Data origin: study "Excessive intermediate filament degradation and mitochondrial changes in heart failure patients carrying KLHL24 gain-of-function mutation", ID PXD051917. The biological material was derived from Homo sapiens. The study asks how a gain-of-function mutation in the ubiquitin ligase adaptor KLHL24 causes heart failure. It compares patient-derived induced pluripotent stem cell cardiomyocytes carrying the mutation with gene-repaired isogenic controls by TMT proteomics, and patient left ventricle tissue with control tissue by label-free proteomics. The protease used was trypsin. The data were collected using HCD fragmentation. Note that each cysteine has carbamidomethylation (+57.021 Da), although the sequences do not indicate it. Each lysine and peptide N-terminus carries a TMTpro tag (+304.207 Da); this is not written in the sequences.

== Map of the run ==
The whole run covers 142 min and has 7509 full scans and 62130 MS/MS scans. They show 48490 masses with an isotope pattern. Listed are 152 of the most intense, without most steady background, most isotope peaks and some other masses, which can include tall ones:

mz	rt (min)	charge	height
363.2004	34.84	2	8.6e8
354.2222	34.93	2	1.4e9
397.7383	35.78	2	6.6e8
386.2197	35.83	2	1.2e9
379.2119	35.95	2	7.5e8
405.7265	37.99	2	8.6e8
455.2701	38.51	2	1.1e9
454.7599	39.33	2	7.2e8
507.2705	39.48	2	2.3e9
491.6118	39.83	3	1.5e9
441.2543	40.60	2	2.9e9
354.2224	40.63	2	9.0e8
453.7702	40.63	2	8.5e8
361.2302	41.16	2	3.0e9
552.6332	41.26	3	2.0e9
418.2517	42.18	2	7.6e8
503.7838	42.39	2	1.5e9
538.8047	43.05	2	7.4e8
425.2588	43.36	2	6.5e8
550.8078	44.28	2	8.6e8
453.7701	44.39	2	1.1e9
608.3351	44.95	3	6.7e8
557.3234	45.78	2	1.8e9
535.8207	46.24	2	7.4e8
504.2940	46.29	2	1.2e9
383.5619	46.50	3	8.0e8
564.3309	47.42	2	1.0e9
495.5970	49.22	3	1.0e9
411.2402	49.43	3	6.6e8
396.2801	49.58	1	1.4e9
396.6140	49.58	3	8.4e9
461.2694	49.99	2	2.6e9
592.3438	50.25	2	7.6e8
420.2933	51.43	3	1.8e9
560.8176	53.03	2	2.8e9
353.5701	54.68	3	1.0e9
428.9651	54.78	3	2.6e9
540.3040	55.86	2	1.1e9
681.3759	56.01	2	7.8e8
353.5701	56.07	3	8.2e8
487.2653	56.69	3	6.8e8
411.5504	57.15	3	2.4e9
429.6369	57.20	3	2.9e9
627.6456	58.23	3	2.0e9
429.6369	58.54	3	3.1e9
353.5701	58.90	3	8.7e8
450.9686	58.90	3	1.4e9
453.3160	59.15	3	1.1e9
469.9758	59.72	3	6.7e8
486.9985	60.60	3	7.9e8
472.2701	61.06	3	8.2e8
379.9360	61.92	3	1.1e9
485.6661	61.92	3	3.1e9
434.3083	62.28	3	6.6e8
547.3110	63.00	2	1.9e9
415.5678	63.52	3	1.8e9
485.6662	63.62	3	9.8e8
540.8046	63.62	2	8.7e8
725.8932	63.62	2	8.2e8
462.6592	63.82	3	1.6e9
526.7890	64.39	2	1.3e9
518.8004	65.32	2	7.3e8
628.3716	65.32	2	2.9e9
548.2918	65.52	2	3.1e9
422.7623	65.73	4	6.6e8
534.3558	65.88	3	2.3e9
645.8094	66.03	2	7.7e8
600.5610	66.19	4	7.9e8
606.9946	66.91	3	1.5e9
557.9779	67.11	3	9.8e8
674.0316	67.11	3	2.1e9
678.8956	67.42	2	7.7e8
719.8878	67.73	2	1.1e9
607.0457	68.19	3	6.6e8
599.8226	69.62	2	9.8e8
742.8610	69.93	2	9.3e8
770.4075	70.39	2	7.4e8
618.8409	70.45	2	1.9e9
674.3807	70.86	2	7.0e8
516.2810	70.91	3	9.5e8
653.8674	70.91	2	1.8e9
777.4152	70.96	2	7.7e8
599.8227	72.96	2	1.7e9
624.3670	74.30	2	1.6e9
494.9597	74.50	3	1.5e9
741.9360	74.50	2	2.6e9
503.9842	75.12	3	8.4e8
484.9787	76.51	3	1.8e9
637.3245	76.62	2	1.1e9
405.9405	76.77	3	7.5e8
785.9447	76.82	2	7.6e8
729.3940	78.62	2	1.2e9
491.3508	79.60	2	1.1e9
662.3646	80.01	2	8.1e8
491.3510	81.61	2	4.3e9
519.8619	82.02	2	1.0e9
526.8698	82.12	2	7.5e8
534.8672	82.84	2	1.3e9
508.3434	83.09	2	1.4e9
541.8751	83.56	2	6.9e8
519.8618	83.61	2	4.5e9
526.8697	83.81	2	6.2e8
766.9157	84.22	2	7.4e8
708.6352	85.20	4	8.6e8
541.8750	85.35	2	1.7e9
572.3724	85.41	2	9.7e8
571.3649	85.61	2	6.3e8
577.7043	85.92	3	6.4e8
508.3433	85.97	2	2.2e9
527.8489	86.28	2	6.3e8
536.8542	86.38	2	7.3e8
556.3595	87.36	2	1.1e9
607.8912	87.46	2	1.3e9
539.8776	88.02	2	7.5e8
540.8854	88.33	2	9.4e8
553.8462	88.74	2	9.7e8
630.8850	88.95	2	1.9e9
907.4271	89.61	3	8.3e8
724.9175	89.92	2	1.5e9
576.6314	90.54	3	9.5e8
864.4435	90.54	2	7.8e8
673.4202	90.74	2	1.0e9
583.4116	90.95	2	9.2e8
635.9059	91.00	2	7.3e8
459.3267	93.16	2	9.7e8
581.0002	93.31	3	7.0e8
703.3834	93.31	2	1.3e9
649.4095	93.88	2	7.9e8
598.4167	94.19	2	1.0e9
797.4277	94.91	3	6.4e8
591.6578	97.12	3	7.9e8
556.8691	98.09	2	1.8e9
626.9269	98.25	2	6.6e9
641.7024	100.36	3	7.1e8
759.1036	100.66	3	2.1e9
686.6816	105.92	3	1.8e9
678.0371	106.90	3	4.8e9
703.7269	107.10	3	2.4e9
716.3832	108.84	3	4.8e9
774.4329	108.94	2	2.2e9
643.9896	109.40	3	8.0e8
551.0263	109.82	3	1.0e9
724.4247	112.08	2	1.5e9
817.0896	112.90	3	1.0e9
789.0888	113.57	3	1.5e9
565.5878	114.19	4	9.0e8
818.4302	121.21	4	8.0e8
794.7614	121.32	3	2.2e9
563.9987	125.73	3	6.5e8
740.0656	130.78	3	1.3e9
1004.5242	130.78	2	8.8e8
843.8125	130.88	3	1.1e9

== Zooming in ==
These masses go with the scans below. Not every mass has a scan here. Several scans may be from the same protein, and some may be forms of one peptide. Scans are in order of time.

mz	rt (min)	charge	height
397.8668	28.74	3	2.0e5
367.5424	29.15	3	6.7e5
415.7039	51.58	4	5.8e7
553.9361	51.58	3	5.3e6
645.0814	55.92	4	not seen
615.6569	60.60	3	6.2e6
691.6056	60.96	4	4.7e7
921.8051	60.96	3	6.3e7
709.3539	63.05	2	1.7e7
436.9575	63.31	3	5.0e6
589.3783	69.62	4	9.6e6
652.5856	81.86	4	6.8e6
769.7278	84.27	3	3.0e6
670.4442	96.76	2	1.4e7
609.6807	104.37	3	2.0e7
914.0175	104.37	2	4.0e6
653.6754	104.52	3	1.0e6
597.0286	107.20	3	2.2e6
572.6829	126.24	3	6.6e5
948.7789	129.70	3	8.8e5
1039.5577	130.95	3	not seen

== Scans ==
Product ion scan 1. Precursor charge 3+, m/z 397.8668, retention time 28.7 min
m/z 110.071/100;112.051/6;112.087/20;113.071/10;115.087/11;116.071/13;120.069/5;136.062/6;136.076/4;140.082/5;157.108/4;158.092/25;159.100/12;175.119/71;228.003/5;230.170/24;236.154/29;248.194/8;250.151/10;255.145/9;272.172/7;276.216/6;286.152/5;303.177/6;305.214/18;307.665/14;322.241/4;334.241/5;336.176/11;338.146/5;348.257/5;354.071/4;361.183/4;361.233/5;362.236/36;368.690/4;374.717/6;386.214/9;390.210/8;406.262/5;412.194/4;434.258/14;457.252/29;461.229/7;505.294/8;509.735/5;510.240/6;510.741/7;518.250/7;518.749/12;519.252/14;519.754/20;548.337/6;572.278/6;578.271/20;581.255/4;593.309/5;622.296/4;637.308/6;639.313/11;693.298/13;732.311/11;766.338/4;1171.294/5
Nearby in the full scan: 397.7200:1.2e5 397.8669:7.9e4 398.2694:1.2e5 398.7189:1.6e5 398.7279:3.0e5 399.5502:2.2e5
Interpretation: GHDGMSQR
Confidence in the match: 99%
From: Vasculin-like protein 1 (GPBP1L1, Q9HC44)
Ions assigned:
m/z 110.071/100 imm(H);112.051/6 ?;112.087/20 imm(R-17);113.071/10 ?;115.087/11 ?;116.071/13 ?;120.069/5 ?;136.062/6 ?;136.076/4 ?;140.082/5 ?;157.108/4 y1-18;158.092/25 y1-17;159.100/12 ?;175.119/71 y1;228.003/5 ?;230.170/24 ?;236.154/29 ?;248.194/8 ?;250.151/10 b2^2+;255.145/9 ?;272.172/7 ?;276.216/6 ?;286.152/5 y2-17;303.177/6 y2;305.214/18 tag ion;307.665/14 b3^2+;322.241/4 ?;334.241/5 a1;336.176/11 b4^2+;338.146/5 y6-18^2+;348.257/5 ?;354.071/4 ?;361.183/4 ?;361.233/5 ?;362.236/36 b1;368.690/4 ?;374.717/6 ?;386.214/9 ?;390.210/8 y3;406.262/5 ?;412.194/4 ?;434.258/14 ?;457.252/29 ?;461.229/7 ?;505.294/8 ?;509.735/5 ?;510.240/6 ?;510.741/7 ?;518.250/7 ?;518.749/12 ?;519.252/14 ?;519.754/20 ?;548.337/6 ?;572.278/6 ?;578.271/20 y5;581.255/4 ?;593.309/5 ?;622.296/4 ?;637.308/6 ?;639.313/11 ?;693.298/13 y6;732.311/11 ?;766.338/4 ?;1171.294/5 ?
Probable co-eluting peptide: RCDAGGPR, 3+, precursor 398.21. Ions: y2 272.17, y4 386.21, y5 457.25, y6 572.28, y7 732.31

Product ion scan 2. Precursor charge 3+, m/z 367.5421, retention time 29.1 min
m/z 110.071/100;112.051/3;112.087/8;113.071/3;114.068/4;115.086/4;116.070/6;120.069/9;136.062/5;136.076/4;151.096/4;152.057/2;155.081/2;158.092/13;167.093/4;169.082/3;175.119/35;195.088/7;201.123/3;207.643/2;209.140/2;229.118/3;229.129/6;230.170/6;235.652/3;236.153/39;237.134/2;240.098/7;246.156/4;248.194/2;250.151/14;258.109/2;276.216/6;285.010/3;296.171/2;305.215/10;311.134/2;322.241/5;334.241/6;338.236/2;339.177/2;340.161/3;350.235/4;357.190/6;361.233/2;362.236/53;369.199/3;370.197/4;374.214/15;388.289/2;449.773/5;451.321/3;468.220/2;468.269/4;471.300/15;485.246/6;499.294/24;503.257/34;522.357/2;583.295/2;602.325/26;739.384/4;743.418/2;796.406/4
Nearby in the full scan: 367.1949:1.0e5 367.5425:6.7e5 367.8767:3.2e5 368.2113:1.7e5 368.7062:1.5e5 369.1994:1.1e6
Interpretation: GHVEQAR
Confidence in the match: 99%
From: Tetratricopeptide repeat protein 8 (TTC8, Q8TAM2)
Ions assigned:
m/z 110.071/100 imm(H);112.051/3 ?;112.087/8 imm(R-17);113.071/3 ?;114.068/4 ?;115.086/4 ?;116.070/6 ?;120.069/9 ?;136.062/5 ?;136.076/4 ?;151.096/4 ?;152.057/2 ?;155.081/2 ?;158.092/13 y1-17;167.093/4 ?;169.082/3 ?;175.119/35 y1;195.088/7 ?;201.123/3 int VE-28;207.643/2 ?;209.140/2 int HV-28;229.118/3 int VE;229.129/6 y2-17;230.170/6 ?;235.652/3 ?;236.153/39 ?;237.134/2 int HV;240.098/7 int EQ-18;246.156/4 y2;248.194/2 ?;250.151/14 b2^2+;258.109/2 int EQ;276.216/6 ?;285.010/3 ?;296.171/2 ?;305.215/10 tag ion;311.134/2 ?;322.241/5 ?;334.241/6 a1;338.236/2 ?;339.177/2 ?;340.161/3 ?;350.235/4 ?;357.190/6 y3-17;361.233/2 ?;362.236/53 b1;369.199/3 ?;370.197/4 y6^2+;374.214/15 y3;388.289/2 ?;449.773/5 ?;451.321/3 ?;468.220/2 ?;468.269/4 ?;471.300/15 a2;485.246/6 y4-18;499.294/24 b2;503.257/34 y4;522.357/2 ?;583.295/2 ?;602.325/26 y5;739.384/4 y6;743.418/2 ?;796.406/4 ?

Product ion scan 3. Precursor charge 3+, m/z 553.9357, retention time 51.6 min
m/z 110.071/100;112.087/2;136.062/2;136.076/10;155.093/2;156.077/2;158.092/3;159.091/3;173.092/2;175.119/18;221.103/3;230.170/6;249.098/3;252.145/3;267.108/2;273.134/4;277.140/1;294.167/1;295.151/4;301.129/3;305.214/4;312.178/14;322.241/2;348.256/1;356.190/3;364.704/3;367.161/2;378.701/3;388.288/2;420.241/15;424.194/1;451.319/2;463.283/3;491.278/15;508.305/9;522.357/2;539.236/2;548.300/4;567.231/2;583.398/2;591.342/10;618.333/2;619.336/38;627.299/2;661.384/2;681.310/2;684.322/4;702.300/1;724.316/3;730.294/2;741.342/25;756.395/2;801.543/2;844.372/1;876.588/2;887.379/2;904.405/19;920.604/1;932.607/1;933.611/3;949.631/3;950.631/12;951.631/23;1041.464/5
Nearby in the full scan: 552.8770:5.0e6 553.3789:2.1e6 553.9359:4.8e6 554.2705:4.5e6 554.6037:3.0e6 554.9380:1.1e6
Interpretation: DAQHYGGWEHR
Confidence in the match: 99%
From: Neutral alpha-glucosidase AB (GANAB, Q14697)
Ions assigned:
m/z 110.071/100 imm(H);112.087/2 imm(R-17);136.062/2 ?;136.076/10 imm(Y);155.093/2 ?;156.077/2 ?;158.092/3 y1-17;159.091/3 imm(W);173.092/2 ?;175.119/18 y1;221.103/3 ?;230.170/6 ?;249.098/3 int EH-18;252.145/3 ?;267.108/2 int EH;273.134/4 int HY-28;277.140/1 ?;294.167/1 y2-18;295.151/4 y2-17;301.129/3 int HY;305.214/4 tag ion;312.178/14 y2;322.241/2 ?;348.256/1 ?;356.190/3 ?;364.704/3 ?;367.161/2 ?;378.701/3 b4^2+;388.288/2 ?;420.241/15 b1;424.194/1 y3-17;451.319/2 ?;463.283/3 a2;491.278/15 b2;508.305/9 ?;522.357/2 ?;539.236/2 ?;548.300/4 ?;567.231/2 ?;583.398/2 ?;591.342/10 a3;618.333/2 ?;619.336/38 b3;627.299/2 y4;661.384/2 ?;681.310/2 ?;684.322/4 y5;702.300/1 ?;724.316/3 y6-17;730.294/2 ?;741.342/25 y6;756.395/2 b4;801.543/2 ?;844.372/1 ?;876.588/2 ?;887.379/2 y7-17;904.405/19 y7;920.604/1 ?;932.607/1 ?;933.611/3 ?;949.631/3 ?;950.631/12 ?;951.631/23 ?;1041.464/5 y8

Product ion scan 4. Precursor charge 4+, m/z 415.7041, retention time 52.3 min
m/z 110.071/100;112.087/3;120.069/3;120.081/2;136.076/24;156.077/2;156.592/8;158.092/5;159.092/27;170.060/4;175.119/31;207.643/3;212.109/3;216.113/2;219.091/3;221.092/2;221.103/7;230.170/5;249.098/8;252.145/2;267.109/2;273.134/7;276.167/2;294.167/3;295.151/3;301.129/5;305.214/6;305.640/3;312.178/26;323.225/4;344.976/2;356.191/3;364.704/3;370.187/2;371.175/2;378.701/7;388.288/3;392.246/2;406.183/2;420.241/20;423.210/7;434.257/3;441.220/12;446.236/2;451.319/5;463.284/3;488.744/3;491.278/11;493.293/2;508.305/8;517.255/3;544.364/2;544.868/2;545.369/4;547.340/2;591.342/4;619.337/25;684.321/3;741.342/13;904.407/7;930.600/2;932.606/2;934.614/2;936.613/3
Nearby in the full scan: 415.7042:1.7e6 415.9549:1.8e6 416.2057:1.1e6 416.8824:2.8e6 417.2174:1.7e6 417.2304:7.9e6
The same neutral mass as scan 3, at another charge. Recurring here: scan 3's b2, b3, b4^2+, y1, y2, y5, y6 and y7.
Interpretation: DAQHYGGWEHR
Confidence in the match: 99%
From: Neutral alpha-glucosidase AB (GANAB, Q14697)
Ions assigned:
m/z 110.071/100 imm(H);112.087/3 imm(R-17);120.069/3 ?;120.081/2 ?;136.076/24 imm(Y);156.077/2 ?;156.592/8 y2^2+;158.092/5 y1-17;159.092/27 imm(W);170.060/4 ?;175.119/31 y1;207.643/3 ?;212.109/3 y3-18^2+;216.113/2 ?;219.091/3 ?;221.092/2 int YG;221.103/7 ?;230.170/5 ?;249.098/8 int EH-18;252.145/2 ?;267.109/2 int EH;273.134/7 int HY-28;276.167/2 ?;294.167/3 y2-18;295.151/3 y2-17;301.129/5 int HY;305.214/6 tag ion;305.640/3 y4-17^2+;312.178/26 y2;323.225/4 ?;344.976/2 ?;356.191/3 ?;364.704/3 ?;370.187/2 b4-17^2+;371.175/2 y6^2+;378.701/7 b4^2+;388.288/3 ?;392.246/2 a1;406.183/2 ?;420.241/20 b1;423.210/7 y3-18;434.257/3 ?;441.220/12 y3;446.236/2 ?;451.319/5 ?;463.284/3 a2;488.744/3 b6^2+;491.278/11 b2;493.293/2 ?;508.305/8 ?;517.255/3 b7^2+;544.364/2 ?;544.868/2 ?;545.369/4 ?;547.340/2 ?;591.342/4 a3;619.337/25 b3;684.321/3 y5;741.342/13 y6;904.407/7 y7;930.600/2 ?;932.606/2 ?;934.614/2 ?;936.613/3 ?

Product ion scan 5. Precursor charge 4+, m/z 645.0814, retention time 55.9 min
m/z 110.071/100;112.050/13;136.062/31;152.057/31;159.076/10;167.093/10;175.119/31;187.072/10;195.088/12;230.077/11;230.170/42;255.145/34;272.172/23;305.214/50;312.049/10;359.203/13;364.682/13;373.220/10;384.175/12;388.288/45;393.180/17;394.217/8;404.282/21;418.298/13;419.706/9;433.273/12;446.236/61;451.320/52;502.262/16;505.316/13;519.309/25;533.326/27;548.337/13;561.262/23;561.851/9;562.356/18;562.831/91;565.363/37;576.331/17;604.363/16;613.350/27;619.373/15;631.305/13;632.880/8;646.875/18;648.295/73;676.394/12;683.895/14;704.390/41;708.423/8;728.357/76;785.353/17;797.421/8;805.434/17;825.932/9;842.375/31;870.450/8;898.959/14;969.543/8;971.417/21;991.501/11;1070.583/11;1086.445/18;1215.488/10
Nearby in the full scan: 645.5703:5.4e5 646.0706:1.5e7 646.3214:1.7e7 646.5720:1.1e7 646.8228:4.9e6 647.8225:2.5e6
Interpretation: QGSKDPAEGDGAQPEETPR
Confidence in the match: 99%
From: Neutral alpha-glucosidase AB (GANAB, Q14697)
Ions assigned:
m/z 110.071/100 ?;112.050/13 ?;136.062/31 ?;152.057/31 ?;159.076/10 ?;167.093/10 ?;175.119/31 y1;187.072/10 ?;195.088/12 ?;230.077/11 int GDG;230.170/42 ?;255.145/34 y2-17;272.172/23 y2;305.214/50 tag ion;312.049/10 ?;359.203/13 ?;364.682/13 y6^2+;373.220/10 y3;384.175/12 ?;388.288/45 ?;393.180/17 ?;394.217/8 ?;404.282/21 ?;418.298/13 ?;419.706/9 y7-18^2+;433.273/12 b1;446.236/61 ?;451.320/52 ?;502.262/16 y4;505.316/13 b4^2+;519.309/25 ?;533.326/27 ?;548.337/13 ?;561.262/23 ?;561.851/9 ?;562.356/18 ?;562.831/91 b5^2+;565.363/37 ?;576.331/17 ?;604.363/16 ?;613.350/27 ?;619.373/15 ?;631.305/13 y5;632.880/8 ?;646.875/18 b7^2+;648.295/73 ?;676.394/12 ?;683.895/14 ?;704.390/41 ?;708.423/8 ?;728.357/76 y6;785.353/17 ?;797.421/8 b10^2+;805.434/17 ?;825.932/9 b11^2+;842.375/31 ?;870.450/8 ?;898.959/14 ?;969.543/8 ?;971.417/21 ?;991.501/11 ?;1070.583/11 ?;1086.445/18 ?;1215.488/10 ?

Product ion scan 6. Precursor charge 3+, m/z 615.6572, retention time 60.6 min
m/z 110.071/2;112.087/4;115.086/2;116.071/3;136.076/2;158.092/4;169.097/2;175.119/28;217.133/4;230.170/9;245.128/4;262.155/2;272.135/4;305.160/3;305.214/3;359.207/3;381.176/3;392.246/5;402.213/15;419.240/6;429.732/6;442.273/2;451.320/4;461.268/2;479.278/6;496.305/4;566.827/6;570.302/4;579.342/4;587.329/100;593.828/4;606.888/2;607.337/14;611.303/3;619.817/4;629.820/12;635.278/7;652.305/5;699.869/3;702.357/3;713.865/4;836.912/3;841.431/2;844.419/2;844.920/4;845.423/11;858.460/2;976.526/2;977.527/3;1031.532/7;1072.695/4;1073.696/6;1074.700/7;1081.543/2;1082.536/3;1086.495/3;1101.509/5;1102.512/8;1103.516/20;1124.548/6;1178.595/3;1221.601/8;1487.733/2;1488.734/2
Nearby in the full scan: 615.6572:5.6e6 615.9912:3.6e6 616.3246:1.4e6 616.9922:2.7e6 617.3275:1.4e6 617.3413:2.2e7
Interpretation: SSQPPADRDPAPFR
Confidence in the match: 99%
From: Cleavage and polyadenylation specificity factor subunit 1 (CPSF1, Q10570)
Ions assigned:
m/z 110.071/2 ?;112.087/4 imm(R-17);115.086/2 ?;116.071/3 ?;136.076/2 ?;158.092/4 y1-17;169.097/2 int PA;175.119/28 y1;217.133/4 int PF-28;230.170/9 ?;245.128/4 int PF;262.155/2 ?;272.135/4 int DR;305.160/3 y2-17;305.214/3 tag ion;359.207/3 ?;381.176/3 int PPAD;392.246/5 b1;402.213/15 y3-17;419.240/6 y3;429.732/6 y7^2+;442.273/2 ?;451.320/4 ?;461.268/2 b2-18;479.278/6 b2;496.305/4 ?;566.827/6 ?;570.302/4 y5-17;579.342/4 a3;587.329/100 y5;593.828/4 ?;606.888/2 ?;607.337/14 b3;611.303/3 y11-17^2+;619.817/4 y11^2+;629.820/12 b9^2+;635.278/7 ?;652.305/5 int PPADRD;699.869/3 ?;702.357/3 y6;713.865/4 b11^2+;836.912/3 ?;841.431/2 y7-17;844.419/2 ?;844.920/4 ?;845.423/11 ?;858.460/2 y7;976.526/2 ?;977.527/3 ?;1031.532/7 ?;1072.695/4 ?;1073.696/6 ?;1074.700/7 ?;1081.543/2 ?;1082.536/3 ?;1086.495/3 ?;1101.509/5 ?;1102.512/8 ?;1103.516/20 ?;1124.548/6 y10-17;1178.595/3 ?;1221.601/8 y11-17;1487.733/2 ?;1488.734/2 ?

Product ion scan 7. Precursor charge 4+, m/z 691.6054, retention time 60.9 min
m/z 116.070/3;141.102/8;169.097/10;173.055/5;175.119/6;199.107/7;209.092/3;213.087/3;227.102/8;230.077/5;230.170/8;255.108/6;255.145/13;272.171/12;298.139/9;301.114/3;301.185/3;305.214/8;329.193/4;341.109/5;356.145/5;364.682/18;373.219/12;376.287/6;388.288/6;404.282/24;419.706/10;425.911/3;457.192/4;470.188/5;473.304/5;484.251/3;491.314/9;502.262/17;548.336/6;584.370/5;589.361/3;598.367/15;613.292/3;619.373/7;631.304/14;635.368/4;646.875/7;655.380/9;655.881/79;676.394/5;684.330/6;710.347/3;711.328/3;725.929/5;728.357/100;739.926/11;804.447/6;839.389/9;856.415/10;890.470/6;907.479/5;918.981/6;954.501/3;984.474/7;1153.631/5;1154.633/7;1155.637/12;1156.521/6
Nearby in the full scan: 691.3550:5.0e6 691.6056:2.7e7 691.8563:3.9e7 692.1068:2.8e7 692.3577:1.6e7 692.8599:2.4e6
Compared with scan 5, the neutral mass is about 186.10 Da heavier. The peaks in common include that scan's y1, y2, y3, y4, y5, y6 and y6^2+. Shifted by that mass, divided by the ion's charge: scan 5's b1 to 619.37 (b3 here), b4^2+ to 598.37 (b6^2+ here), b5^2+ to 655.88 (b7^2+ here), b7^2+ to 739.93 (b9^2+ here), b10^2+ to 890.47 (b12^2+ here).
Interpretation: VSQGSKDPAEGDGAQPEETPR
Confidence in the match: 99%
From: Neutral alpha-glucosidase AB (GANAB, Q14697)
Ions assigned:
m/z 116.070/3 ?;141.102/8 int PA-28;169.097/10 int PA;173.055/5 int GD;175.119/6 y1;199.107/7 int TP;209.092/3 int PE-18;213.087/3 int DP;227.102/8 int PE;230.077/5 int GDG;230.170/8 ?;255.108/6 ?;255.145/13 y2-17;272.171/12 y2;298.139/9 int PAE;301.114/3 int GDGA;301.185/3 ?;305.214/8 tag ion;329.193/4 ?;341.109/5 ?;356.145/5 int PEE;364.682/18 y6^2+;373.219/12 y3;376.287/6 a1;388.288/6 ?;404.282/24 b1;419.706/10 y7-18^2+;425.911/3 ?;457.192/4 int PEET;470.188/5 int PAEGD;473.304/5 b2-18;484.251/3 y4-18;491.314/9 b2;502.262/17 y4;548.336/6 int KD;584.370/5 ?;589.361/3 b6-18^2+;598.367/15 b6^2+;613.292/3 y5-18;619.373/7 b3;631.304/14 y5;635.368/4 int SKD;646.875/7 b7-18^2+;655.380/9 ?;655.881/79 b7^2+;676.394/5 b4;684.330/6 ?;710.347/3 y6-18;711.328/3 y6-17;725.929/5 ?;728.357/100 y6;739.926/11 b9^2+;804.447/6 b10^2+;839.389/9 y7-17;856.415/10 y7;890.470/6 b12^2+;907.479/5 ?;918.981/6 b13^2+;954.501/3 b14^2+;984.474/7 y9;1153.631/5 ?;1154.633/7 ?;1155.637/12 ?;1156.521/6 y11

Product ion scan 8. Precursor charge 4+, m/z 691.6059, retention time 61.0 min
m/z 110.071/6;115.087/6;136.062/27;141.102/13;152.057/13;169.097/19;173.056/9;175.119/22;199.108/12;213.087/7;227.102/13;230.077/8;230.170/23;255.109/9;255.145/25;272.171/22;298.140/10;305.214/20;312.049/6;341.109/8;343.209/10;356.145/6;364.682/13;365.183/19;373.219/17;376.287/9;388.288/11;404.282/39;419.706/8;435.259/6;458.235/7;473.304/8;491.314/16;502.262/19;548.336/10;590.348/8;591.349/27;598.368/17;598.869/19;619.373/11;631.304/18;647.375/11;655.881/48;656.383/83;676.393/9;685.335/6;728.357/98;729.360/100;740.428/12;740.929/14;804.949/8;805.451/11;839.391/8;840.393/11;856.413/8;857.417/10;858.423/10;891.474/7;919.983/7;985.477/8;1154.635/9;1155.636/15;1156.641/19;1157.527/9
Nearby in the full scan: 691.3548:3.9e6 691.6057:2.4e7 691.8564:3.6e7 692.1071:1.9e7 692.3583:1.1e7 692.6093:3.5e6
The same precursor as scan 7 and at about the same time. Shared peaks include scan 7's y1, y2, y3, y4, y5, y6, y6^2+ and y7.
Interpretation: VSQGSKDPAEGDGAQPEETPR
Confidence in the match: 99%
From: Neutral alpha-glucosidase AB (GANAB, Q14697)
Ions assigned:
m/z 110.071/6 ?;115.087/6 ?;136.062/27 ?;141.102/13 ?;152.057/13 ?;169.097/19 ?;173.056/9 ?;175.119/22 y1;199.108/12 ?;213.087/7 ?;227.102/13 ?;230.077/8 int GDG;230.170/23 ?;255.109/9 ?;255.145/25 y2-17;272.171/22 y2;298.140/10 int PAE;305.214/20 tag ion;312.049/6 ?;341.109/8 ?;343.209/10 ?;356.145/6 int PEE;364.682/13 y6^2+;365.183/19 ?;373.219/17 y3;376.287/9 a1;388.288/11 ?;404.282/39 b1;419.706/8 y7-18^2+;435.259/6 ?;458.235/7 ?;473.304/8 b2-18;491.314/16 b2;502.262/19 y4;548.336/10 ?;590.348/8 ?;591.349/27 ?;598.368/17 b6^2+;598.869/19 b6^2+ isotope;619.373/11 b3;631.304/18 y5;647.375/11 ?;655.881/48 b7^2+;656.383/83 ?;676.393/9 b4;685.335/6 ?;728.357/98 y6;729.360/100 ?;740.428/12 ?;740.929/14 ?;804.949/8 ?;805.451/11 ?;839.391/8 y7-17;840.393/11 ?;856.413/8 y7;857.417/10 ?;858.423/10 ?;891.474/7 ?;919.983/7 ?;985.477/8 ?;1154.635/9 ?;1155.636/15 ?;1156.641/19 ?;1157.527/9 ?

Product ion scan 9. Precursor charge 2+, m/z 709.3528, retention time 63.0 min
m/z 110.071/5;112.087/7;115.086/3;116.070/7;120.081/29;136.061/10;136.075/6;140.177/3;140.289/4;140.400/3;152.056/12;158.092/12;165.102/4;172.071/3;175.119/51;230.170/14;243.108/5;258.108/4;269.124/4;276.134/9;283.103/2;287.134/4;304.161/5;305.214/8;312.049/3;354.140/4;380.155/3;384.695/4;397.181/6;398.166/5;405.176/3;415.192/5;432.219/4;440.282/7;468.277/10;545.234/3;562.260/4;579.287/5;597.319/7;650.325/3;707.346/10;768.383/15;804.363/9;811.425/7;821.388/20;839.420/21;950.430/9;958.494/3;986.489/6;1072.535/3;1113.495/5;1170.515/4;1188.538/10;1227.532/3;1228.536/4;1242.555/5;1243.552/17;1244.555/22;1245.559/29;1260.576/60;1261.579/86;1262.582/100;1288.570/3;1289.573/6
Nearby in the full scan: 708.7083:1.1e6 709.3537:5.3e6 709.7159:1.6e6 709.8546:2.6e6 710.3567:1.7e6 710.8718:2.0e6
Interpretation: YENGAFQER
Confidence in the match: 99%
From: Thymidylate kinase (DTYMK, P23919)
Ions assigned:
m/z 110.071/5 ?;112.087/7 imm(R-17);115.086/3 ?;116.070/7 ?;120.081/29 imm(F);136.061/10 ?;136.075/6 imm(Y);140.177/3 ?;140.289/4 ?;140.400/3 ?;152.056/12 ?;158.092/12 y1-17;165.102/4 ?;172.071/3 ?;175.119/51 y1;230.170/14 ?;243.108/5 int NGA;258.108/4 ?;269.124/4 ?;276.134/9 int GAF;283.103/2 ?;287.134/4 y2-17;304.161/5 y2;305.214/8 tag ion;312.049/3 ?;354.140/4 ?;380.155/3 ?;384.695/4 ?;397.181/6 ?;398.166/5 ?;405.176/3 int FQE;415.192/5 y3-17;432.219/4 y3;440.282/7 a1;468.277/10 b1;545.234/3 ?;562.260/4 y4-17;579.287/5 y4;597.319/7 b2;650.325/3 y5;707.346/10 y6;768.383/15 b4;804.363/9 y7-17;811.425/7 a5;821.388/20 y7;839.420/21 b5;950.430/9 y8;958.494/3 a6;986.489/6 b6;1072.535/3 ?;1113.495/5 ?;1170.515/4 ?;1188.538/10 ?;1227.532/3 ?;1228.536/4 ?;1242.555/5 ?;1243.552/17 ?;1244.555/22 ?;1245.559/29 ?;1260.576/60 ?;1261.579/86 ?;1262.582/100 ?;1288.570/3 ?;1289.573/6 ?

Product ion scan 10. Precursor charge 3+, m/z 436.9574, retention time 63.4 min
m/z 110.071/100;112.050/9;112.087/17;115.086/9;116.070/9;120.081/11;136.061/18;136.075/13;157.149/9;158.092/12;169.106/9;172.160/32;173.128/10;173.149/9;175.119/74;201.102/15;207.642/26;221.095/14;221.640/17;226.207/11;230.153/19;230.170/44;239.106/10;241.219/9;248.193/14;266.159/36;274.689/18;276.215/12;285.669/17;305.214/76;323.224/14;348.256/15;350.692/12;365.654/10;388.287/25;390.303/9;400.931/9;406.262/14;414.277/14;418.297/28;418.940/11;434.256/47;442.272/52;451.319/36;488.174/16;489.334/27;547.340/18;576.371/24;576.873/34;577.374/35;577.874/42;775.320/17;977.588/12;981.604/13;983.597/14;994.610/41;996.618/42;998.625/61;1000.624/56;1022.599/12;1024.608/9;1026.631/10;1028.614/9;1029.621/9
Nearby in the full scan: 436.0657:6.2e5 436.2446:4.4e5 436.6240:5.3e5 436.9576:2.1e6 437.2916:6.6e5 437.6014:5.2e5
Interpretation: none found

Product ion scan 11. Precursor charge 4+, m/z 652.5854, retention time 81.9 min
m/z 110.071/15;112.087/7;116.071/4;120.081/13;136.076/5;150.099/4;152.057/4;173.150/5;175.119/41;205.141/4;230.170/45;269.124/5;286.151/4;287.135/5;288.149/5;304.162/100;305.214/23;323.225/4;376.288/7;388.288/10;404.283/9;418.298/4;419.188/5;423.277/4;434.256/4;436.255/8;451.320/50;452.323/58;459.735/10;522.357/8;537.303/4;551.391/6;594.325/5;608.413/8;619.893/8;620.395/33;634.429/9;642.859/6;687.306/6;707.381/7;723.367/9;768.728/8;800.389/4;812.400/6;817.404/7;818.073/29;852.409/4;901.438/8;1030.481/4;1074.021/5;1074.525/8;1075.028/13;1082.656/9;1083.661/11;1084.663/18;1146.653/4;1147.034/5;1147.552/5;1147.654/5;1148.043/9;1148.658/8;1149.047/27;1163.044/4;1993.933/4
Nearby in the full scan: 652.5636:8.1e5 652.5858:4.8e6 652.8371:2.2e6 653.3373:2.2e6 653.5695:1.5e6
Interpretation: MTGEEKEFETIERDER
Confidence in the match: 99%
From: Cleavage and polyadenylation specificity factor subunit 1 (CPSF1, Q10570)
Ions assigned:
m/z 110.071/15 ?;112.087/7 imm(R-17);116.071/4 ?;120.081/13 imm(F);136.076/5 ?;150.099/4 ?;152.057/4 ?;173.150/5 ?;175.119/41 y1;205.141/4 ?;230.170/45 ?;269.124/5 ?;286.151/4 y2-18;287.135/5 y2-17;288.149/5 y4^2+;304.162/100 y2;305.214/23 tag ion;323.225/4 ?;376.288/7 ?;388.288/10 ?;404.283/9 ?;418.298/4 ?;419.188/5 y3;423.277/4 ?;434.256/4 ?;436.255/8 b1;451.320/50 ?;452.323/58 ?;459.735/10 y7^2+;522.357/8 ?;537.303/4 b2;551.391/6 ?;594.325/5 b3;608.413/8 ?;619.893/8 ?;620.395/33 ?;634.429/9 ?;642.859/6 b6^2+;687.306/6 y5-17;707.381/7 b7^2+;723.367/9 b4;768.728/8 b14^3+;800.389/4 y6-17;812.400/6 ?;817.404/7 ?;818.073/29 ?;852.409/4 b5;901.438/8 y7-17;1030.481/4 y8-17;1074.021/5 ?;1074.525/8 ?;1075.028/13 ?;1082.656/9 ?;1083.661/11 ?;1084.663/18 ?;1146.653/4 ?;1147.034/5 ?;1147.552/5 ?;1147.654/5 ?;1148.043/9 ?;1148.658/8 ?;1149.047/27 ?;1163.044/4 ?;1993.933/4 ?

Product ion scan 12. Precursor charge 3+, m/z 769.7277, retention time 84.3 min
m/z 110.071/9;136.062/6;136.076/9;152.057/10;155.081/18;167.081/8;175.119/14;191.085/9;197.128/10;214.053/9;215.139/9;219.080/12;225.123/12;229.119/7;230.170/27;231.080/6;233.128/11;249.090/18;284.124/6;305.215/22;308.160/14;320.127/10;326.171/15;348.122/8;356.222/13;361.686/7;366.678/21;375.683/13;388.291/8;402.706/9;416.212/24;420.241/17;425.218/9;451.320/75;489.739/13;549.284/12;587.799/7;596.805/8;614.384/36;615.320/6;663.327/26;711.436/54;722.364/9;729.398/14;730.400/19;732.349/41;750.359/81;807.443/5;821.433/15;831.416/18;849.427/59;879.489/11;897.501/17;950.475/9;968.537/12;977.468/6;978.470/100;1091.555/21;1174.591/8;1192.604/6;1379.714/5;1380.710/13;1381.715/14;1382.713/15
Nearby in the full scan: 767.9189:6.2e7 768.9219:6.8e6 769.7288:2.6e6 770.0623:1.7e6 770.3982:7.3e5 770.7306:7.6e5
Interpretation: DENSVELTM(ox)AEGPYK
Confidence in the match: 99%
From: Neutral alpha-glucosidase AB (GANAB, Q14697)
Ions assigned:
m/z 110.071/9 ?;136.062/6 ?;136.076/9 imm(Y);152.057/10 ?;155.081/18 int GP;167.081/8 ?;175.119/14 ?;191.085/9 int M(ox)A-28;197.128/10 int LT-18;214.053/9 ?;215.139/9 int LT;219.080/12 int M(ox)A;225.123/12 ?;229.119/7 int VE;230.170/27 ?;231.080/6 int TM(ox)-18;233.128/11 ?;249.090/18 int TM(ox);284.124/6 int EGP;305.215/22 tag ion;308.160/14 ?;320.127/10 int TM(ox)A;326.171/15 ?;348.122/8 int M(ox)AE;356.222/13 y3^2+;361.686/7 ?;366.678/21 ?;375.683/13 ?;388.291/8 ?;402.706/9 ?;416.212/24 ?;420.241/17 b1;425.218/9 ?;451.320/75 y1;489.739/13 ?;549.284/12 b2;587.799/7 ?;596.805/8 ?;614.384/36 y2;615.320/6 ?;663.327/26 b3;711.436/54 y3;722.364/9 a4;729.398/14 ?;730.400/19 ?;732.349/41 b4-18;750.359/81 b4;807.443/5 ?;821.433/15 a5;831.416/18 b5-18;849.427/59 b5;879.489/11 y5-18;897.501/17 y5;950.475/9 a6;968.537/12 y6;977.468/6 ?;978.470/100 b6;1091.555/21 b7;1174.591/8 b8-18;1192.604/6 b8;1379.714/5 ?;1380.710/13 ?;1381.715/14 ?;1382.713/15 ?

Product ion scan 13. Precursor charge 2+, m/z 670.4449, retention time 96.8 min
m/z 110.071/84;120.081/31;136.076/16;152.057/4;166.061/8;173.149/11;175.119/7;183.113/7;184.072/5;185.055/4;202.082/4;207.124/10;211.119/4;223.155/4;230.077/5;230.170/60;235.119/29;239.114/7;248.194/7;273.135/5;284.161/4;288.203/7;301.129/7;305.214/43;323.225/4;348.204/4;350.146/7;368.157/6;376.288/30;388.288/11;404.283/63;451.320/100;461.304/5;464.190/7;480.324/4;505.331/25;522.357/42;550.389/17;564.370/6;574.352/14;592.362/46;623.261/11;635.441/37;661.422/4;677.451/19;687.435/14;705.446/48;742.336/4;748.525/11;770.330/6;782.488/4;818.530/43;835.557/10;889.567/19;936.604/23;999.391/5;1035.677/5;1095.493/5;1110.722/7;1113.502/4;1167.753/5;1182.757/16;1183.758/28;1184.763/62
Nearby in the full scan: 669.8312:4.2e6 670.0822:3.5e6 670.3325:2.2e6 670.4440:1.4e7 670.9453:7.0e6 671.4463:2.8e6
Interpretation: VTSILAK
Confidence in the match: 99%
From: Uveal autoantigen with coiled-coil domains and ankyrin repeats (UACA, Q9BZF9)
Ions assigned:
m/z 110.071/84 ?;120.081/31 ?;136.076/16 ?;152.057/4 ?;166.061/8 ?;173.149/11 ?;175.119/7 ?;183.113/7 ?;184.072/5 ?;185.055/4 ?;202.082/4 ?;207.124/10 ?;211.119/4 ?;223.155/4 ?;230.077/5 ?;230.170/60 ?;235.119/29 ?;239.114/7 ?;248.194/7 ?;273.135/5 ?;284.161/4 ?;288.203/7 ?;301.129/7 ?;305.214/43 tag ion;323.225/4 ?;348.204/4 ?;350.146/7 ?;368.157/6 ?;376.288/30 a1;388.288/11 ?;404.283/63 b1;451.320/100 y1;461.304/5 ?;464.190/7 ?;480.324/4 ?;505.331/25 b2;522.357/42 y2;550.389/17 ?;564.370/6 a3;574.352/14 b3-18;592.362/46 b3;623.261/11 ?;635.441/37 y3;661.422/4 ?;677.451/19 a4;687.435/14 b4-18;705.446/48 b4;742.336/4 ?;748.525/11 y4;770.330/6 ?;782.488/4 ?;818.530/43 b5;835.557/10 y5;889.567/19 b6;936.604/23 y6;999.391/5 ?;1035.677/5 ?;1095.493/5 ?;1110.722/7 ?;1113.502/4 ?;1167.753/5 ?;1182.757/16 ?;1183.758/28 ?;1184.763/62 ?

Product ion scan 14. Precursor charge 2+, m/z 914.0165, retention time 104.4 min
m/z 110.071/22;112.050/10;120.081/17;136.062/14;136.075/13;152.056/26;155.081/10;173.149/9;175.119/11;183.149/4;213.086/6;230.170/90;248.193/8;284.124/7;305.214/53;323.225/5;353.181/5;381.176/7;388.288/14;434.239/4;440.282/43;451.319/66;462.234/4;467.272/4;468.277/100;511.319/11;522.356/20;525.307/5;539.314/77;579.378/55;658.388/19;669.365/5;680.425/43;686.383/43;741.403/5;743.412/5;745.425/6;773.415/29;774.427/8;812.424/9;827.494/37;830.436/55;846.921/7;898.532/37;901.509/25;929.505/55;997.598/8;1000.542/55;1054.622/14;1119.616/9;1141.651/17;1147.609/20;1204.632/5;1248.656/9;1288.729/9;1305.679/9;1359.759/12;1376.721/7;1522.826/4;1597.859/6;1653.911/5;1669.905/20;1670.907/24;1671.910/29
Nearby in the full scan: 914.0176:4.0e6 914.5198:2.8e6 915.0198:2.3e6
Interpretation: YAFSGVAFTGAK
Confidence in the match: 99%
From: Thymidylate kinase (DTYMK, P23919)
Ions assigned:
m/z 110.071/22 ?;112.050/10 ?;120.081/17 imm(F);136.062/14 ?;136.075/13 imm(Y);152.056/26 ?;155.081/10 ?;173.149/9 ?;175.119/11 ?;183.149/4 ?;213.086/6 ?;230.170/90 ?;248.193/8 ?;284.124/7 ?;305.214/53 tag ion;323.225/5 ?;353.181/5 ?;381.176/7 ?;388.288/14 ?;434.239/4 ?;440.282/43 a1;451.319/66 y1;462.234/4 ?;467.272/4 ?;468.277/100 b1;511.319/11 a2;522.356/20 y2;525.307/5 ?;539.314/77 b2;579.378/55 y3;658.388/19 a3;669.365/5 ?;680.425/43 y4;686.383/43 b3;741.403/5 ?;743.412/5 ?;745.425/6 a4;773.415/29 b4;774.427/8 ?;812.424/9 b5-18;827.494/37 y5;830.436/55 b5;846.921/7 ?;898.532/37 y6;901.509/25 a6;929.505/55 b6;997.598/8 y7;1000.542/55 b7;1054.622/14 y8;1119.616/9 a8;1141.651/17 y9;1147.609/20 b8;1204.632/5 ?;1248.656/9 b9;1288.729/9 y10;1305.679/9 b10;1359.759/12 y11;1376.721/7 b11;1522.826/4 ?;1597.859/6 ?;1653.911/5 ?;1669.905/20 ?;1670.907/24 ?;1671.910/29 ?

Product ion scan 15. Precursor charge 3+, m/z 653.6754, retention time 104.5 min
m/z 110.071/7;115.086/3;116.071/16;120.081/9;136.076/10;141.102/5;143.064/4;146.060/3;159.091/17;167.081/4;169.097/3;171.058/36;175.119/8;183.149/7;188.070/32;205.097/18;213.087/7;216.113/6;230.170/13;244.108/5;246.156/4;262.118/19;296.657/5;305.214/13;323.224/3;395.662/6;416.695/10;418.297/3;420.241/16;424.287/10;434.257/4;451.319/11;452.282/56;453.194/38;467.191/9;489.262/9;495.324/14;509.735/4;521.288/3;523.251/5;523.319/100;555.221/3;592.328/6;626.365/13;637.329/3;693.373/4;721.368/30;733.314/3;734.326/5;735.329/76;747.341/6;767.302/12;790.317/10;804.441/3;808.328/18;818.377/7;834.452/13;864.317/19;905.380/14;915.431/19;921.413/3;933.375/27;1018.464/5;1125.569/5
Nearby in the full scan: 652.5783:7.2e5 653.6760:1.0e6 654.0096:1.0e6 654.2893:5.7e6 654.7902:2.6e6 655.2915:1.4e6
Interpretation: ESAELPLPAGWEEAR
Confidence in the match: 90%
From: Protein WWC3 (WWC3, Q9ULE0)
Ions assigned:
m/z 110.071/7 ?;115.086/3 ?;116.071/16 ?;120.081/9 ?;136.076/10 ?;141.102/5 ?;143.064/4 ?;146.060/3 ?;159.091/17 imm(W);167.081/4 ?;169.097/3 ?;171.058/36 ?;175.119/8 y1;183.149/7 ?;188.070/32 ?;205.097/18 ?;213.087/7 ?;216.113/6 ?;230.170/13 ?;244.108/5 y4-17^2+;246.156/4 y2;262.118/19 ?;296.657/5 ?;305.214/13 tag ion;323.224/3 ?;395.662/6 ?;416.695/10 ?;418.297/3 ?;420.241/16 ?;424.287/10 ?;434.257/4 b1;451.319/11 ?;452.282/56 ?;453.194/38 ?;467.191/9 ?;489.262/9 ?;495.324/14 ?;509.735/4 ?;521.288/3 b2;523.251/5 ?;523.319/100 ?;555.221/3 ?;592.328/6 b3;626.365/13 ?;637.329/3 ?;693.373/4 a4;721.368/30 b4;733.314/3 ?;734.326/5 ?;735.329/76 ?;747.341/6 y6;767.302/12 ?;790.317/10 ?;804.441/3 ?;808.328/18 ?;818.377/7 y7;834.452/13 b5;864.317/19 ?;905.380/14 ?;915.431/19 y8;921.413/3 ?;933.375/27 ?;1018.464/5 ?;1125.569/5 y10

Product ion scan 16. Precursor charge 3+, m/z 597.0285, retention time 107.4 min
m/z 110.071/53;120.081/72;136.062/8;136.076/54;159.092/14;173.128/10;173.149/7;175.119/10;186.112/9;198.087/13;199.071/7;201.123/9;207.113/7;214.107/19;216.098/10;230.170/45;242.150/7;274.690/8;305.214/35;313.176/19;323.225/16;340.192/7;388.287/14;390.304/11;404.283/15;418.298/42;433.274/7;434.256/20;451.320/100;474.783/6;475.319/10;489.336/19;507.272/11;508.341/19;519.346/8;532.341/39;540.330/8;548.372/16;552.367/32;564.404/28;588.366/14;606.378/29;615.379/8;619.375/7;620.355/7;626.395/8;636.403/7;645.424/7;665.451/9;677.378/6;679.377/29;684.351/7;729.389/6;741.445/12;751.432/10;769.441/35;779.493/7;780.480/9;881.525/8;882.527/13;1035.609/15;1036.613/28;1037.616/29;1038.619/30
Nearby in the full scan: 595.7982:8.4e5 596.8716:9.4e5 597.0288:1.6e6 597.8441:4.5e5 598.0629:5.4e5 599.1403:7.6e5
Interpretation: LTSYLQSQLK
Confidence in the match: 99%
From: Protein WWC3 (WWC3, Q9ULE0)
Ions assigned:
m/z 110.071/53 ?;120.081/72 ?;136.062/8 ?;136.076/54 imm(Y);159.092/14 ?;173.128/10 ?;173.149/7 ?;175.119/10 ?;186.112/9 ?;198.087/13 ?;199.071/7 ?;201.123/9 ?;207.113/7 ?;214.107/19 ?;216.098/10 ?;230.170/45 ?;242.150/7 ?;274.690/8 ?;305.214/35 tag ion;313.176/19 ?;323.225/16 ?;340.192/7 ?;388.287/14 ?;390.304/11 a1;404.283/15 ?;418.298/42 b1;433.274/7 ?;434.256/20 ?;451.320/100 y1;474.783/6 ?;475.319/10 ?;489.336/19 ?;507.272/11 ?;508.341/19 ?;519.346/8 b2;532.341/39 ?;540.330/8 ?;548.372/16 ?;552.367/32 ?;564.404/28 y2;588.366/14 b3-18;606.378/29 b3;615.379/8 ?;619.375/7 ?;620.355/7 ?;626.395/8 ?;636.403/7 ?;645.424/7 ?;665.451/9 ?;677.378/6 ?;679.377/29 ?;684.351/7 ?;729.389/6 ?;741.445/12 a4;751.432/10 b4-18;769.441/35 b4;779.493/7 y4;780.480/9 ?;881.525/8 ?;882.527/13 b5;1035.609/15 ?;1036.613/28 ?;1037.616/29 ?;1038.619/30 ?

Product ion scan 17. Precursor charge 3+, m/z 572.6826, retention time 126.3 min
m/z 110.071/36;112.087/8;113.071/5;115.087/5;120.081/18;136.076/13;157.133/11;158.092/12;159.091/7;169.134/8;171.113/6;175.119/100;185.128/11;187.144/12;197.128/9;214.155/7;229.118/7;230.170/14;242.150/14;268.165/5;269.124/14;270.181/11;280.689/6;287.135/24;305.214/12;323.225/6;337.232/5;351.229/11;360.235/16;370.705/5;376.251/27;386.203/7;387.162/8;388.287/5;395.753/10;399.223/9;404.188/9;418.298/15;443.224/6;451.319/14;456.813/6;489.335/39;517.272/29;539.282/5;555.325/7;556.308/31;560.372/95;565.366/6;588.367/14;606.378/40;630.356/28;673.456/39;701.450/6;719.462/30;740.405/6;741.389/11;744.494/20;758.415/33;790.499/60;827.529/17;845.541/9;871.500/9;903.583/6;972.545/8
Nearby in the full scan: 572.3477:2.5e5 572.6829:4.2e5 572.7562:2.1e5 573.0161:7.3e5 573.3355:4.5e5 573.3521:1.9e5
Interpretation: AIALATLQIINDR
Confidence in the match: 99%
From: Exostosin-2 (EXT2, Q93063)
Ions assigned:
m/z 110.071/36 ?;112.087/8 imm(R-17);113.071/5 ?;115.087/5 ?;120.081/18 ?;136.076/13 ?;157.133/11 int IA-28;158.092/12 y1-17;159.091/7 ?;169.134/8 ?;171.113/6 ?;175.119/100 y1;185.128/11 int IA;187.144/12 ?;197.128/9 ?;214.155/7 int LQ-28;229.118/7 ?;230.170/14 ?;242.150/14 int LQ;268.165/5 ?;269.124/14 ?;270.181/11 ?;280.689/6 ?;287.135/24 ?;305.214/12 tag ion;323.225/6 ?;337.232/5 ?;351.229/11 ?;360.235/16 ?;370.705/5 y6-18^2+;376.251/27 b1;386.203/7 ?;387.162/8 y3-17;388.287/5 ?;395.753/10 ?;399.223/9 ?;404.188/9 y3;418.298/15 ?;443.224/6 ?;451.319/14 ?;456.813/6 ?;489.335/39 b2;517.272/29 y4;539.282/5 ?;555.325/7 ?;556.308/31 ?;560.372/95 b3;565.366/6 ?;588.367/14 ?;606.378/40 ?;630.356/28 y5;673.456/39 b4;701.450/6 ?;719.462/30 ?;740.405/6 y6-18;741.389/11 y6-17;744.494/20 b5;758.415/33 y6;790.499/60 ?;827.529/17 b6-18;845.541/9 b6;871.500/9 y7;903.583/6 ?;972.545/8 y8

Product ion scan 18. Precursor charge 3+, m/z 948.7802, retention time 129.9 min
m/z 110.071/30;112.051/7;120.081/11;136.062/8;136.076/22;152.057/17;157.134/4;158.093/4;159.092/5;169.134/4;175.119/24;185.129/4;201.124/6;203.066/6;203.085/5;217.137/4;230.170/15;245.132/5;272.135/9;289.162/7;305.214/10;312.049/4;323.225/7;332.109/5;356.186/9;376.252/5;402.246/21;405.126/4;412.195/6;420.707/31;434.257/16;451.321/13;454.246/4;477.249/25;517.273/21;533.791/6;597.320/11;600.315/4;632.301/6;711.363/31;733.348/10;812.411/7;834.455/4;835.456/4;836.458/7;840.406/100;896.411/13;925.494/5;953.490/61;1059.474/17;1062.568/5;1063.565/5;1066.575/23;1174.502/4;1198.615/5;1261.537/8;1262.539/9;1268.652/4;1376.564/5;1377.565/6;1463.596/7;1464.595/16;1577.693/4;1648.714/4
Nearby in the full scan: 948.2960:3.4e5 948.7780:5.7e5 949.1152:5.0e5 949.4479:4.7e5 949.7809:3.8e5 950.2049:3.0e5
Interpretation: EYNELLMAISDSDYYTDDINR
Confidence in the match: 99%
From: Exostosin-2 (EXT2, Q93063)
Ions assigned:
m/z 110.071/30 ?;112.051/7 ?;120.081/11 ?;136.062/8 ?;136.076/22 imm(Y);152.057/17 ?;157.134/4 int AI-28;158.093/4 y1-17;159.092/5 ?;169.134/4 ?;175.119/24 y1;185.129/4 int AI;201.124/6 int IS;203.066/6 int SD;203.085/5 int MA;217.137/4 int LM-28;230.170/15 ?;245.132/5 int LM;272.135/9 y2-17;289.162/7 y2;305.214/10 tag ion;312.049/4 ?;323.225/7 ?;332.109/5 int TDD;356.186/9 ?;376.252/5 ?;402.246/21 y3;405.126/4 int SDSD;412.195/6 ?;420.707/31 ?;434.257/16 b1;451.321/13 ?;454.246/4 ?;477.249/25 ?;517.273/21 y4;533.791/6 ?;597.320/11 b2;600.315/4 ?;632.301/6 y5;711.363/31 b3;733.348/10 y6;812.411/7 a4;834.455/4 ?;835.456/4 ?;836.458/7 ?;840.406/100 b4;896.411/13 y7;925.494/5 a5;953.490/61 b5;1059.474/17 y8;1062.568/5 ?;1063.565/5 ?;1066.575/23 b6;1174.502/4 y9;1198.615/5 ?;1261.537/8 y10;1262.539/9 y10 isotope;1268.652/4 b8;1376.564/5 y11;1377.565/6 y11 isotope;1463.596/7 y12;1464.595/16 ?;1577.693/4 ?;1648.714/4 ?

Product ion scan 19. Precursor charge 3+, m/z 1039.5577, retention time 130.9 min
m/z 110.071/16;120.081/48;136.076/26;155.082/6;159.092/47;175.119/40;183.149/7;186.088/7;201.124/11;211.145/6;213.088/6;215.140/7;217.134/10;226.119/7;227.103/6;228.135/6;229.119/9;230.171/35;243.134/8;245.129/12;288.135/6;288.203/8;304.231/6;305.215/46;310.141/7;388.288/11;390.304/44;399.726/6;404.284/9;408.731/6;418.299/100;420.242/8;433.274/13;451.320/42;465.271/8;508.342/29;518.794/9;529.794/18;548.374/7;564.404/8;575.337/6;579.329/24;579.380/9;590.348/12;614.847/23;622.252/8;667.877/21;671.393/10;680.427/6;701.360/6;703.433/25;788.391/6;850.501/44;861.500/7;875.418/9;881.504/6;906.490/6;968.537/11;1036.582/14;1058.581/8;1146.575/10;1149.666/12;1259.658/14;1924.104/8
Interpretation: DLGIFWLNAAETWVDISSNTAGK
Confidence in the match: 99%
From: Neutral alpha-glucosidase AB (GANAB, Q14697)
Ions assigned:
m/z 110.071/16 ?;120.081/48 imm(F);136.076/26 ?;155.082/6 ?;159.092/47 imm(W);175.119/40 ?;183.149/7 ?;186.088/7 ?;201.124/11 ?;211.145/6 ?;213.088/6 ?;215.140/7 ?;217.134/10 ?;226.119/7 ?;227.103/6 ?;228.135/6 ?;229.119/9 ?;230.171/35 ?;243.134/8 ?;245.129/12 ?;288.135/6 ?;288.203/8 ?;304.231/6 ?;305.215/46 tag ion;310.141/7 ?;388.288/11 ?;390.304/44 ?;399.726/6 ?;404.284/9 ?;408.731/6 ?;418.299/100 ?;420.242/8 b1;433.274/13 ?;451.320/42 y1;465.271/8 ?;508.342/29 y2;518.794/9 ?;529.794/18 ?;548.374/7 ?;564.404/8 ?;575.337/6 ?;579.329/24 ?;579.380/9 y3;590.348/12 b3;614.847/23 ?;622.252/8 ?;667.877/21 ?;671.393/10 ?;680.427/6 y4;701.360/6 ?;703.433/25 b4;788.391/6 ?;850.501/44 b5;861.500/7 ?;875.418/9 ?;881.504/6 y6;906.490/6 ?;968.537/11 y7;1036.582/14 b6;1058.581/8 ?;1146.575/10 ?;1149.666/12 b7;1259.658/14 ?;1924.104/8 ?

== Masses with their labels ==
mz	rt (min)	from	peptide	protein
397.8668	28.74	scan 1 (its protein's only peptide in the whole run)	GHDGMSQR	GPBP1L1 (rests on one peptide)
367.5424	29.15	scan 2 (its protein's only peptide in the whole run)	GHVEQAR	TTC8 (rests on one peptide)
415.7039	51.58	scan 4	DAQHYGGWEHR	GANAB
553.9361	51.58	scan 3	DAQHYGGWEHR	GANAB
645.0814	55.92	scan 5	QGSKDPAEGDGAQPEETPR	GANAB
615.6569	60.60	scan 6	SSQPPADRDPAPFR	CPSF1
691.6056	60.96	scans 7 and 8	VSQGSKDPAEGDGAQPEETPR	GANAB
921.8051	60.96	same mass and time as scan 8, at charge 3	VSQGSKDPAEGDGAQPEETPR	GANAB
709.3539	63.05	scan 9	YENGAFQER	DTYMK
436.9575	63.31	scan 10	unlabelled	-
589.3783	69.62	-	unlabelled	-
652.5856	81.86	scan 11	MTGEEKEFETIERDER	CPSF1
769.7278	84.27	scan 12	DENSVELTM(ox)AEGPYK	GANAB
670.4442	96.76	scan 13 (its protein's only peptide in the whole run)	VTSILAK	UACA (rests on one peptide)
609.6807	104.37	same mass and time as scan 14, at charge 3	YAFSGVAFTGAK	DTYMK
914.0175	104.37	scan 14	YAFSGVAFTGAK	DTYMK
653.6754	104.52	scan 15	ESAELPLPAGWEEAR	WWC3
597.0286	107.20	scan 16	LTSYLQSQLK	WWC3
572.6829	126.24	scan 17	AIALATLQIINDR	EXT2
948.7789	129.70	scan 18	EYNELLMAISDSDYYTDDINR	EXT2
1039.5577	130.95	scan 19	DLGIFWLNAAETWVDISSNTAGK	GANAB

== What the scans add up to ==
- Scans 3, 4, 5, 7, 8, 12 and 19: 5 peptides of Neutral alpha-glucosidase AB (GANAB, Q14697). These scans cover residues 134-148, 186-206, 310-332 and 559-569 of its 944 residues.
- Scans 6 and 11: 2 peptides of Cleavage and polyadenylation specificity factor subunit 1 (CPSF1, Q10570). These scans cover residues 765-778 and 1050-1065 of its 1443 residues.
- Scans 9 and 14: 2 peptides of Thymidylate kinase (DTYMK, P23919). These scans cover residues 98-109 and 151-159 of its 212 residues.
- Scans 15 and 16: 2 peptides of Protein WWC3 (WWC3, Q9ULE0). These scans cover residues 55-69 and 469-478 of its 1216 residues.
- Scans 17 and 18: 2 peptides of Exostosin-2 (EXT2, Q93063). These scans cover residues 129-149 and 405-417 of its 718 residues.